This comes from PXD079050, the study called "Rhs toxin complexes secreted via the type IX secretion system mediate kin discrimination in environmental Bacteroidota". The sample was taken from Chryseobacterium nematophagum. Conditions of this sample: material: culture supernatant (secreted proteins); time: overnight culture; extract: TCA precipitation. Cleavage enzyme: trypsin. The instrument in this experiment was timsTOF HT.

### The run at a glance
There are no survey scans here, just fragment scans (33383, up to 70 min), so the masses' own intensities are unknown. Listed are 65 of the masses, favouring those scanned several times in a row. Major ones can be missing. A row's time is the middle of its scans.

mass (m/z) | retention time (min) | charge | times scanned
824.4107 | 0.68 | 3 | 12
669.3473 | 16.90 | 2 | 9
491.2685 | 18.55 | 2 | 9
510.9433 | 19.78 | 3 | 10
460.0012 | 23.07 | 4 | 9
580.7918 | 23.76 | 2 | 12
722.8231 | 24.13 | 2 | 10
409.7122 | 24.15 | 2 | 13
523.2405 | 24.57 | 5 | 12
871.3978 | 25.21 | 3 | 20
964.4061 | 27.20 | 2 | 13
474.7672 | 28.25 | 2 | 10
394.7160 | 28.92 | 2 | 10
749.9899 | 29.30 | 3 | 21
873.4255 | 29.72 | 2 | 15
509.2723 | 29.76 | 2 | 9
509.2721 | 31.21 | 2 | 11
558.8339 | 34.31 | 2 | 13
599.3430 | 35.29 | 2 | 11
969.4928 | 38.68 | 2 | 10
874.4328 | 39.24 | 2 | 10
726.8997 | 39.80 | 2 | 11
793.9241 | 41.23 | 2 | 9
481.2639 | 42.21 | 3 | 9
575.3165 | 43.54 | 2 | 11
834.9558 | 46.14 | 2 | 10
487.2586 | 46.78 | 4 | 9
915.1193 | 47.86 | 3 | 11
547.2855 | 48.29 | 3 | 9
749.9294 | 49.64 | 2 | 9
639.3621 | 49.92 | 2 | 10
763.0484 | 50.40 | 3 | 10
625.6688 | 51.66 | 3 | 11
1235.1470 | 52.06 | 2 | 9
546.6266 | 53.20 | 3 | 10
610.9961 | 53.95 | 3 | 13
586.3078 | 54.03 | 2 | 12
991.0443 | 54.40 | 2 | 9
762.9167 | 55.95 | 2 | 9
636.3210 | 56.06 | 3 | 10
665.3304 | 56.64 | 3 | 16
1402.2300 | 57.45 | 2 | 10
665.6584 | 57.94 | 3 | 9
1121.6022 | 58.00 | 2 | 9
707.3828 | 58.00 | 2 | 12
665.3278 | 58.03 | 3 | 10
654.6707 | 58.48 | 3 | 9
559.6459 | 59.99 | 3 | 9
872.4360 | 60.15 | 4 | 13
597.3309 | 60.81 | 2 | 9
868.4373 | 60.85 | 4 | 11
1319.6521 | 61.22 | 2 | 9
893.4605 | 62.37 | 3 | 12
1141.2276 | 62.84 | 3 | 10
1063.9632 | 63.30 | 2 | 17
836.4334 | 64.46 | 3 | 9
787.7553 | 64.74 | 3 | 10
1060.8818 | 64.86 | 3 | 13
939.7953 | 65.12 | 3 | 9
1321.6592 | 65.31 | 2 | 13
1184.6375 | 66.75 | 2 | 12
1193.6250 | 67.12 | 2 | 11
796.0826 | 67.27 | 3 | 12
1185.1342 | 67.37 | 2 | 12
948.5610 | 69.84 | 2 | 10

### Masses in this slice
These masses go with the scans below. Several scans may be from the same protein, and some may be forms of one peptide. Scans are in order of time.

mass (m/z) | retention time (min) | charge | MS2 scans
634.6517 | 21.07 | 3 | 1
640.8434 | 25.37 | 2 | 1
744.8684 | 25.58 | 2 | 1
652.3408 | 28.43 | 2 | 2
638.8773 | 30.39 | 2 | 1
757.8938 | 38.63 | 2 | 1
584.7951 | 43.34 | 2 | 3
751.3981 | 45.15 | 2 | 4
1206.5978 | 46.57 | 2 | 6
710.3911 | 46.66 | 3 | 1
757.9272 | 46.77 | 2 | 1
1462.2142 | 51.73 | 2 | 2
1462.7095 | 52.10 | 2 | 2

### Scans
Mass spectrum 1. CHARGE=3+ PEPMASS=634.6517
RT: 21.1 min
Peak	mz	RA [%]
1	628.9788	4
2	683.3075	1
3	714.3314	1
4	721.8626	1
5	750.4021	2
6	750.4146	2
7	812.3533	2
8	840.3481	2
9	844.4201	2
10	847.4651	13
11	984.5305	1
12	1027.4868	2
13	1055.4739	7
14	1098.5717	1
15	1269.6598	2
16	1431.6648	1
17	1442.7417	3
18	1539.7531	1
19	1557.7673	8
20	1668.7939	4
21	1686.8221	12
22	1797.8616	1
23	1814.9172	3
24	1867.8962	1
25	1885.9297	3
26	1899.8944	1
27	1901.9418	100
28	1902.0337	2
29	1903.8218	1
Explained peaks: 628.98: precursor-NH3+++, 721.86: y12++, 750.41: y6, 847.47: y7, 984.53: y8, 1027.49: a9, 1055.47: b9, 1098.57: y9, 1442.74: y12, 1539.75: y13-H2O, 1557.77: y13, 1668.79: y14-H2O, 1686.82: y14, 1797.86: y15-NH3, 1814.92: y15, 1901.94: precursor
Matches: {"SKEDSKENHPDAIIYR": "firm"}
Source protein: Oxidoreductase (D1632_16710, A0A3M7L910)

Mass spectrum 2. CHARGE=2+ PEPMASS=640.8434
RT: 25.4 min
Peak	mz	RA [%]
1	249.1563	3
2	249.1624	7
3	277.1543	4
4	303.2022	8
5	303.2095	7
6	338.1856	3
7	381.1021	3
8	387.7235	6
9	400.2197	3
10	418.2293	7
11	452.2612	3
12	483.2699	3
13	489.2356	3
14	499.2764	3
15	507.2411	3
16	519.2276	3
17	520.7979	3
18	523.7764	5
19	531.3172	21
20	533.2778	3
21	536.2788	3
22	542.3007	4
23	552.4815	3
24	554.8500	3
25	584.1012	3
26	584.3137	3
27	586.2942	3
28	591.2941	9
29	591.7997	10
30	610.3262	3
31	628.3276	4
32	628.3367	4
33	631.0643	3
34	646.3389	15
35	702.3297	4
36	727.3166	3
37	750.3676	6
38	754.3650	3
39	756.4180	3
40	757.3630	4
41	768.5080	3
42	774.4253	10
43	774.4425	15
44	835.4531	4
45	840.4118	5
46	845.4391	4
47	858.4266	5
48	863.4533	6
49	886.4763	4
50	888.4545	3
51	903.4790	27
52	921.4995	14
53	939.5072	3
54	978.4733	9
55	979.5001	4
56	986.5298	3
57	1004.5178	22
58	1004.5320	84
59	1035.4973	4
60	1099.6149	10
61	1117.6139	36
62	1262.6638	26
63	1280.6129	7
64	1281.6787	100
Explained peaks: 249.16: a2, 277.15: b2, 303.20: y3, 387.72: y7++, 400.22: y4-H2O, 418.23: y4, 489.24: b4-H2O, 507.24: b4, 531.32: y5, 628.33: y6-H2O, 646.34: y6, 750.37: b6, 756.42: y7-H2O, 774.44: y7, 835.45: a7, 845.44: b7-H2O, 863.45: b7, 903.48: y8, 978.47: b8, 986.53: y9-H2O, 1004.53: y9, 1035.50: b9, 1099.61: y10-H2O, 1117.61: y10
Matches: {"YLTEKDLN[Deamidated]GVK": "firm"}
Source protein: Glutathione peroxidase (D1632_11630, A0A3M7L8D3)

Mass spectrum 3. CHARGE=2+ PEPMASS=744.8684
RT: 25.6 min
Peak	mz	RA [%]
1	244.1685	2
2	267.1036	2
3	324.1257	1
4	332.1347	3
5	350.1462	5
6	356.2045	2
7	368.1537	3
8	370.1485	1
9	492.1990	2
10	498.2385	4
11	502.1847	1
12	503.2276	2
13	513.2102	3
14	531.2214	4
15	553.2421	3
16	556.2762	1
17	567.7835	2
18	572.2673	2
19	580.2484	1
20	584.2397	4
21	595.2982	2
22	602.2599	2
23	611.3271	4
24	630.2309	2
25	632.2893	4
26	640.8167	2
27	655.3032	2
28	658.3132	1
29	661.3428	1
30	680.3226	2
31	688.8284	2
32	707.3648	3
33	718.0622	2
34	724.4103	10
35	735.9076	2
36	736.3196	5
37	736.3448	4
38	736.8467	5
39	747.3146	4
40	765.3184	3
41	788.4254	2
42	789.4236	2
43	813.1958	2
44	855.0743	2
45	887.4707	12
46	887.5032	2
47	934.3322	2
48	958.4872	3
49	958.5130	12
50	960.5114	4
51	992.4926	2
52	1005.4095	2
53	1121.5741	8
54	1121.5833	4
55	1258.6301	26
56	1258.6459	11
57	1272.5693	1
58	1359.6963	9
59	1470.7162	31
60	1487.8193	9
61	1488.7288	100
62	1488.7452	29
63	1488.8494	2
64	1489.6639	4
Explained peaks: 350.15: b3-H2O, 368.15: b3, 498.24: y4, 503.23: a4, 513.21: b4-H2O, 531.22: b4, 584.24: b5-H2O, 602.26: b5, 611.33: y5, 724.41: y6, 736.34: precursor-NH3++, 736.85: precursor-NH3++ M+1, 747.31: b6-H2O, 765.32: b6, 887.47: y7, 958.51: y8, 1121.57: y9, 1258.63: y10, 1359.70: y11, 1488.73: precursor
Matches: {"ETHYAYILHGER": "firm"}
Source protein: Oxidoreductase (D1632_16710, A0A3M7L910)

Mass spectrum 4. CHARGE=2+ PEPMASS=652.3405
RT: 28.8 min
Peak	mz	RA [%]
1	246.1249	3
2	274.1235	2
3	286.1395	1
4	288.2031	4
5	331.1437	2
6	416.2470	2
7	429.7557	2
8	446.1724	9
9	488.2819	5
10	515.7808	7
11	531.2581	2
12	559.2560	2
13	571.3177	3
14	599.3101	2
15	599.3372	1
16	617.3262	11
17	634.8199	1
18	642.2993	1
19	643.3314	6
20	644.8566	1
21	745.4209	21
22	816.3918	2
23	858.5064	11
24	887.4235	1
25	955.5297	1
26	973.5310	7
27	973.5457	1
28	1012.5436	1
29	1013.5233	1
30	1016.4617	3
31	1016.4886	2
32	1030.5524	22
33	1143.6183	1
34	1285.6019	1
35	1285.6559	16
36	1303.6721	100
Explained peaks: 246.12: a2, 274.12: b2, 286.14: LGD internal, 288.20: y2, 331.14: b3, 429.76: y7++, 446.17: b4, 488.28: y4, 515.78: y9++, 531.26: a5, 559.26: b5, 599.31: y5-H2O, 617.33: y5, 643.33: precursor-H2O++, 745.42: y6, 816.39: b7, 858.51: y7, 887.42: b8, 955.53: y8-H2O, 973.53: y8, 1012.54: y9-H2O, 1013.52: y9-NH3, 1030.55: y9, 1303.67: precursor
Matches: {"C[Carbamidomethyl]LGDIKEAEIR": "firm"}
Source protein: Oxidoreductase (D1632_16710, A0A3M7L910)

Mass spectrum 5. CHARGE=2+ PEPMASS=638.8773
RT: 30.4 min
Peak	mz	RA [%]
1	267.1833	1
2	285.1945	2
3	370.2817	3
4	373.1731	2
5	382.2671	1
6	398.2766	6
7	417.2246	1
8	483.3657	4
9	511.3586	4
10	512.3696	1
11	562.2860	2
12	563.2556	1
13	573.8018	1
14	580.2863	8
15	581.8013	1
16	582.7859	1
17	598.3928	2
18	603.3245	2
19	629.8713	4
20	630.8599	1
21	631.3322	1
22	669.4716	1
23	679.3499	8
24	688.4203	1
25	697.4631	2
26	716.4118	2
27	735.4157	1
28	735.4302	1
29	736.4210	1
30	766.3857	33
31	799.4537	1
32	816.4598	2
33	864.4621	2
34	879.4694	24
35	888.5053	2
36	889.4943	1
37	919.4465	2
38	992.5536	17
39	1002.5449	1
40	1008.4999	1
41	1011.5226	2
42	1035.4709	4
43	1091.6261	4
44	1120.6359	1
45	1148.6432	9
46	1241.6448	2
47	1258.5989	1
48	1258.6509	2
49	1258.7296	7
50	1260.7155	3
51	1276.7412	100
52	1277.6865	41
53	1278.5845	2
Explained peaks: 267.18: b3-H2O, 285.19: b3, 370.28: a4, 398.28: b4, 417.22: y3, 483.37: a5, 511.36: b5, 563.26: y4-NH3, 580.29: y4, 598.39: b6, 629.87: precursor-H2O++, 669.47: a7, 679.35: y5, 697.46: b7, 766.39: y6, 879.47: y7, 992.55: y8, 1091.63: y9, 1148.64: y10, 1276.74: precursor
Matches: {"KGVLLSVYQNR": "firm"}
Source protein: Oxidoreductase (D1632_16710, A0A3M7L910)
Looks chimeric with: RVEFAITANEK, 2+, precursor 639.35. Ions: 562.29: y5, 603.32: b5, 716.41: b6, 1002.54: b9

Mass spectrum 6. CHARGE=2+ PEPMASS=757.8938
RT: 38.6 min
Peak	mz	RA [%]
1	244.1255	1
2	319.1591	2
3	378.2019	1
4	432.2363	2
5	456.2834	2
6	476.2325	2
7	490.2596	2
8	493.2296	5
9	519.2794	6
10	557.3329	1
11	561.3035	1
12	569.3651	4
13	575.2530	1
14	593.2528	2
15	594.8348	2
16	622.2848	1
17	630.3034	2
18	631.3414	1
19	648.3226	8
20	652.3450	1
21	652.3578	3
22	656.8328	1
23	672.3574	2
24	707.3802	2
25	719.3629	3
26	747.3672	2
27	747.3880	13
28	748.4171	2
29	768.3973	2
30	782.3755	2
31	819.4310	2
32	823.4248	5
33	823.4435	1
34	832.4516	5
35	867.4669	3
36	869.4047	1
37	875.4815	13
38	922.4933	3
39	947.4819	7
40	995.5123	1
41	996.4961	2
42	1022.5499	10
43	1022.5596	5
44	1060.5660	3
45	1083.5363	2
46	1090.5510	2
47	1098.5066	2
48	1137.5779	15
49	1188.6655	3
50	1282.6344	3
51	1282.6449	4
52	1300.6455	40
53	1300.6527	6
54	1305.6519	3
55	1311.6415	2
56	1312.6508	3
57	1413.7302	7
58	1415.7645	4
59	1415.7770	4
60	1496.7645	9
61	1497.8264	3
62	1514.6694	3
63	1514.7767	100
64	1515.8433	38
Explained peaks: 319.16: y3, 378.20: b3, 493.23: b4, 519.28: y5, 622.28: b5-H2O, 630.30: y6-H2O, 648.32: y6, 747.39: y7, 768.40: b6, 867.47: b7, 875.48: y8, 996.50: b8, 1022.55: y9, 1083.54: b9, 1137.58: y10, 1282.63: y11-H2O, 1300.65: y11, 1311.64: b11, 1312.65: b11 M+1, 1413.73: y12, 1514.78: precursor
Matches: {"TIYDFKVESLDGK": "firm"}
Source protein: Glutathione peroxidase (D1632_11630, A0A3M7L8D3)
Looks chimeric with: VLDKIDLSQIESR, 2+, precursor 758.43. Ions: 456.28: b4, 569.37: b5, 832.45: y7, 947.48: y8, 1060.57: y9, 1188.67: y10

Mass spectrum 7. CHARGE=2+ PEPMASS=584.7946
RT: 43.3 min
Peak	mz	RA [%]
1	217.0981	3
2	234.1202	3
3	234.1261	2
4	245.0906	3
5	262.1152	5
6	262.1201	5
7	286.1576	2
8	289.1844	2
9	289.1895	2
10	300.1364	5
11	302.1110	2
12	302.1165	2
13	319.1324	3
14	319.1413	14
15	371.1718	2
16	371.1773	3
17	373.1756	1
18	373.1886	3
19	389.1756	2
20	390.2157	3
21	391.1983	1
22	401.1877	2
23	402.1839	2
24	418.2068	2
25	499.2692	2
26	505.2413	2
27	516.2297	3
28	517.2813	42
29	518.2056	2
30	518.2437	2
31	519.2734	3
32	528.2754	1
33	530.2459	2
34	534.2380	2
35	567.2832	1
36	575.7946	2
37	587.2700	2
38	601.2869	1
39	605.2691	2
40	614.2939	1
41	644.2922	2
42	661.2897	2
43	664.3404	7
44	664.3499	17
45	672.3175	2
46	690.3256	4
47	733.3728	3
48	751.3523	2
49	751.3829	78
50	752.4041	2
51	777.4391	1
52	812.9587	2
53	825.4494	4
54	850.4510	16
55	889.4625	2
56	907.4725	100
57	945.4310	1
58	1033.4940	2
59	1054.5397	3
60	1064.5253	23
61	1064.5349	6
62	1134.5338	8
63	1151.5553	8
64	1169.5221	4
Explained peaks: 234.13: a2, 245.09: b2-NH3, 262.12: b2, 289.19: y3, 300.14: PMA internal, 302.11: b3-NH3, 319.14: b3, 371.18: PMAA internal, 390.22: a4, 391.20: FGVS internal, 418.21: b4, 505.24: b5, 517.28: y5, 575.79: precursor-H2O++, 664.35: y6, 733.37: y7-H2O, 751.38: y7, 850.45: y8, 889.46: y9-H2O, 907.47: y9, 1054.54: y10
Matches: {"NFGVSFPMAAK": "firm"}
Source protein: Glutathione peroxidase (D1632_11630, A0A3M7L8D3)

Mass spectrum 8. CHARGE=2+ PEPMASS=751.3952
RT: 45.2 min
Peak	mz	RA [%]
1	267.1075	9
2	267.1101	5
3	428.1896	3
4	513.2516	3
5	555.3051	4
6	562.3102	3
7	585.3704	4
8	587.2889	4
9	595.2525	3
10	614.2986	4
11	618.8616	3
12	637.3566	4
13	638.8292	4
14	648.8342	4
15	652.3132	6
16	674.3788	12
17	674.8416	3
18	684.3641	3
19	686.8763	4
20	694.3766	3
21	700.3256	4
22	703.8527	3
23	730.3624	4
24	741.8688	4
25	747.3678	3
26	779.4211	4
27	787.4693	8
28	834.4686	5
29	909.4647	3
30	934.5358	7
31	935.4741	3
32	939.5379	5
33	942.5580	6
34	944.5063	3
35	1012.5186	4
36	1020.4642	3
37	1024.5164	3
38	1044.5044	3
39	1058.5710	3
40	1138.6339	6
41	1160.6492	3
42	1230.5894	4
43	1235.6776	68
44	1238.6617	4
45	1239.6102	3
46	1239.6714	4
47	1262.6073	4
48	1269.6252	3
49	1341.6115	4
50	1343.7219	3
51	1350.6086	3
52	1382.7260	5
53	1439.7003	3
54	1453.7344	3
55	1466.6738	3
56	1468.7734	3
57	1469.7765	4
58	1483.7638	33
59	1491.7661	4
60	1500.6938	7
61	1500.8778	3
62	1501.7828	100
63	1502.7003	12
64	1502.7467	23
Explained peaks: 267.11: b2, 674.38: y6, 686.88: y12++, 787.47: y7, 934.54: y8, 1138.63: y10, 1235.68: y11, 1501.78: precursor
Matches: {"EHPGFFITGIVER": "firm"}
Source protein: Oxidoreductase (D1632_16710, A0A3M7L910)

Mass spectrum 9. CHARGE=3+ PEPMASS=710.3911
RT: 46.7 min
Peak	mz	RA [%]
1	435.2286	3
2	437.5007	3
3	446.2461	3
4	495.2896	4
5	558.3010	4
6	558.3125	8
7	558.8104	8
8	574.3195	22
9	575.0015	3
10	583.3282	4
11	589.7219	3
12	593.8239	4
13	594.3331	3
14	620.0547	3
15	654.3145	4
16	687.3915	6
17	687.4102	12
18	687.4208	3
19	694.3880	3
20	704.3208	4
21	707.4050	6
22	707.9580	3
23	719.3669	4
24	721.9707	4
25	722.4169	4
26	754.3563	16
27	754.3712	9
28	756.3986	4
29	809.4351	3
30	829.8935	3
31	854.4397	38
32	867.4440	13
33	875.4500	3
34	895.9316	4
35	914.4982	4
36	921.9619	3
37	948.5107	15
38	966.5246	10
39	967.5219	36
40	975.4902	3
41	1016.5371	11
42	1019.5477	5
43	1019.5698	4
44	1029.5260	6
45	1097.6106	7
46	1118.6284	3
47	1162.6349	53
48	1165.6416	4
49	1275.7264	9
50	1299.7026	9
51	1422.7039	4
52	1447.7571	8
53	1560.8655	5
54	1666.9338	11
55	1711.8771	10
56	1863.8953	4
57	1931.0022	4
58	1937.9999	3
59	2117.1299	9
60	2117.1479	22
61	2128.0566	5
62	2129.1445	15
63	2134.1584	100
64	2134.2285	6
Explained peaks: 495.29: PGQVL internal, 754.36: y6, 854.44: b8, 867.44: y7, 948.51: y8-H2O, 966.52: y8, 967.52: b9, 1162.63: y10, 1275.73: y11, 2129.14: precursor
Matches: {"TQDKPGQVLPVVITVYEDK": "good"}
Source protein: Large ribosomal subunit protein uL11 (rplK, A0A3M7L9A4)

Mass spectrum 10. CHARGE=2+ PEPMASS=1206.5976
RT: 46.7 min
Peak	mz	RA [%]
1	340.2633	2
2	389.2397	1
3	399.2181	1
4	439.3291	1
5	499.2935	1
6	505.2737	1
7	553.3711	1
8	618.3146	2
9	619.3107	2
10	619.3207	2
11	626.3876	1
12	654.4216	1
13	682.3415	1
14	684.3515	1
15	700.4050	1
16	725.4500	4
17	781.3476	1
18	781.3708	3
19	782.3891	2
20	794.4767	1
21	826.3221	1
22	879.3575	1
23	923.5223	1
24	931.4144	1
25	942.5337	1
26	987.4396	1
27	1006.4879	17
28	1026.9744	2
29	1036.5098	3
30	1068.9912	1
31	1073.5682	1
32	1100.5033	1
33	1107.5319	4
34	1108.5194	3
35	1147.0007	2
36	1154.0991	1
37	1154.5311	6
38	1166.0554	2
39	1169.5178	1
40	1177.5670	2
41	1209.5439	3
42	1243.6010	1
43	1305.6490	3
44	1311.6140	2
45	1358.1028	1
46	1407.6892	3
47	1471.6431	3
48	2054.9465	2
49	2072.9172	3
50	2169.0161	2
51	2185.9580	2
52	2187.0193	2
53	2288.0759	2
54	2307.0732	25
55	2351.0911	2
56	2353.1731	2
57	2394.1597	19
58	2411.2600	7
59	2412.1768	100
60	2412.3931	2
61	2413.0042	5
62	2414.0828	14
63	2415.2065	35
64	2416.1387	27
Explained peaks: 340.26: b3, 389.24: y3, 439.33: b4, 553.37: b5, 618.31: y5, 654.42: b6, 725.45: b7, 781.37: y6, 794.48: b8-H2O, 923.52: b9-H2O, 987.44: y17++, 1006.49: y8, 1107.53: y9, 1305.65: b12, 1311.61: y11, 1471.64: y12, 2054.95: y18-H2O, 2072.92: y18, 2169.02: y19-NH3, 2412.18: precursor
Matches: {"ILIVNTASEC[Carbamidomethyl]GFTPQYNDLEK": "firm"}
Source protein: Glutathione peroxidase (D1632_11630, A0A3M7L8D3)

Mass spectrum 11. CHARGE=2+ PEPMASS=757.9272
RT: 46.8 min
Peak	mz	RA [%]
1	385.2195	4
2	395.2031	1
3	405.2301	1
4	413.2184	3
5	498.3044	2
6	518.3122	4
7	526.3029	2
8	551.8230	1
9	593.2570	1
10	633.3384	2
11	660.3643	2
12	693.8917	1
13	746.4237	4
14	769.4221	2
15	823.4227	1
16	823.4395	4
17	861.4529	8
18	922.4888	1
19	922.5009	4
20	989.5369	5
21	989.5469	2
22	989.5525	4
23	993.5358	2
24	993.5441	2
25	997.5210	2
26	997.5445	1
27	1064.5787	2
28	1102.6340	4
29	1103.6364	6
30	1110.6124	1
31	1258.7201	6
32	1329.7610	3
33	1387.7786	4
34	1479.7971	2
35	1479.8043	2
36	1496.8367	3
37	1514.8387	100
Explained peaks: 385.22: b9++, 395.20: b6-H2O, 405.23: y3, 413.22: b6, 498.30: a7, 518.31: y4, 526.30: b7, 551.82: y9++, 633.34: y5, 693.89: y13++, 746.42: y6, 769.42: b9, 861.45: y7, 989.55: y8, 997.52: b11, 1102.63: y9, 1110.61: b12, 1258.72: y11, 1329.76: y12, 1514.84: precursor
Matches: {"GAGAGVLKDIDLMVR": "firm"}
Source protein: tRNA-dihydrouridine synthase (dusB, A0A3M7L5S2)

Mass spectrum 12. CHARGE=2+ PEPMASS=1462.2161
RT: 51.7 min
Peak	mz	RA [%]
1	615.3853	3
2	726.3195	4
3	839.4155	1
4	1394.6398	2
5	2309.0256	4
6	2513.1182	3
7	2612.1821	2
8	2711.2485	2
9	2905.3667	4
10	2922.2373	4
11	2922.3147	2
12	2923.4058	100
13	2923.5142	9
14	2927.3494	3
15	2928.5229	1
Explained peaks: 615.39: b6, 726.32: y6, 839.42: y7, 1394.64: y13, 2309.03: y22, 2513.12: y24, 2612.18: y25, 2711.25: y26, 2923.41: precursor
Matches: {"LVVVGFPANNFGGQEPGSNAEIGSFC[Carbamidomethyl]QK": "good"}
Source protein: Glutathione peroxidase (D1632_11630, A0A3M7L8D3)

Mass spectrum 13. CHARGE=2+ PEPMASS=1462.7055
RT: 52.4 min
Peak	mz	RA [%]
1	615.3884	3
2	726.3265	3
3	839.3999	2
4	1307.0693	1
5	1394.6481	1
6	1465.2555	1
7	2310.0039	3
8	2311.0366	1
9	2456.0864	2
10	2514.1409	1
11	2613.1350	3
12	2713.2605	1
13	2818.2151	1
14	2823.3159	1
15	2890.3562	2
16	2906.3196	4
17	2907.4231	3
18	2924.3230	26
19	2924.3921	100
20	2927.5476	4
Explained peaks: 615.39: b6, 726.33: y6, 839.40: y7, 1307.07: y25++, 1394.65: y13, 2310.00: y22, 2514.14: y24, 2613.14: y25, 2924.39: precursor
Matches: {"LVVVGFPANNFGGQ[Deamidated]EPGSNAEIGSFC[Carbamidomethyl]QK": "speculative", "LVVVGFPAN[Deamidated]NFGGQEPGSNAEIGSFC[Carbamidomethyl]QK": "speculative", "LVVVGFPANN[Deamidated]FGGQEPGSNAEIGSFC[Carbamidomethyl]QK": "speculative", "LVVVGFPANNFGGQEPGSNAEIGSFC[Carbamidomethyl]QK selected as M+1": "speculative"}
Source protein: Glutathione peroxidase (D1632_11630, A0A3M7L8D3), if the peptide is right

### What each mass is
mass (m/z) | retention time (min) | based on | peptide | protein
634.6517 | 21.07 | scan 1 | SKEDSKENHPDAIIYR | Oxidoreductase (A0A3M7L910)
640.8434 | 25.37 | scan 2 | YLTEKDLN[Deamidated]GVK | Glutathione peroxidase (A0A3M7L8D3)
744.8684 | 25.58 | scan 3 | ETHYAYILHGER | Oxidoreductase (A0A3M7L910)
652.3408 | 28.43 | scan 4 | C[Carbamidomethyl]LGDIKEAEIR | Oxidoreductase (A0A3M7L910)
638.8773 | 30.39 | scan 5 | KGVLLSVYQNR | Oxidoreductase (A0A3M7L910)
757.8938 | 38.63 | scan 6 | TIYDFKVESLDGK | Glutathione peroxidase (A0A3M7L8D3)
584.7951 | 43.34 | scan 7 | NFGVSFPMAAK | Glutathione peroxidase (A0A3M7L8D3)
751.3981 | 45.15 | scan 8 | EHPGFFITGIVER | Oxidoreductase (A0A3M7L910)
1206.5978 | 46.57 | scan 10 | ILIVNTASEC[Carbamidomethyl]GFTPQYNDLEK | Glutathione peroxidase (A0A3M7L8D3)
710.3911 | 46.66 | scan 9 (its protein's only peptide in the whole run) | TQDKPGQVLPVVITVYEDK | rplK (rests on one peptide)
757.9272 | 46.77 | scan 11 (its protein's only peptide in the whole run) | GAGAGVLKDIDLMVR | dusB (rests on one peptide)
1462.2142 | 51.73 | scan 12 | LVVVGFPANNFGGQEPGSNAEIGSFC[Carbamidomethyl]QK | Glutathione peroxidase (A0A3M7L8D3)
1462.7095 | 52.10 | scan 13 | LVVVGFPANNFGGQ[Deamidated]EPGSNAEIGSFC[Carbamidomethyl]QK (only a guess) | Glutathione peroxidase (A0A3M7L8D3), if the peptide is right

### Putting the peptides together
- Scans 1, 3, 4, 5 and 8: 5 peptides of Oxidoreductase (D1632_16710, A0A3M7L910). These scans cover residues 25-53, 113-123, 140-150 and 235-246 of its 352 residues.
- Scans 2, 6, 7, 10 and 12: 5 peptides of Glutathione peroxidase (D1632_11630, A0A3M7L8D3). These scans cover residues 37-49, 61-81, 90-128 and 142-152 of its 191 residues. Scan 13 may belong here too.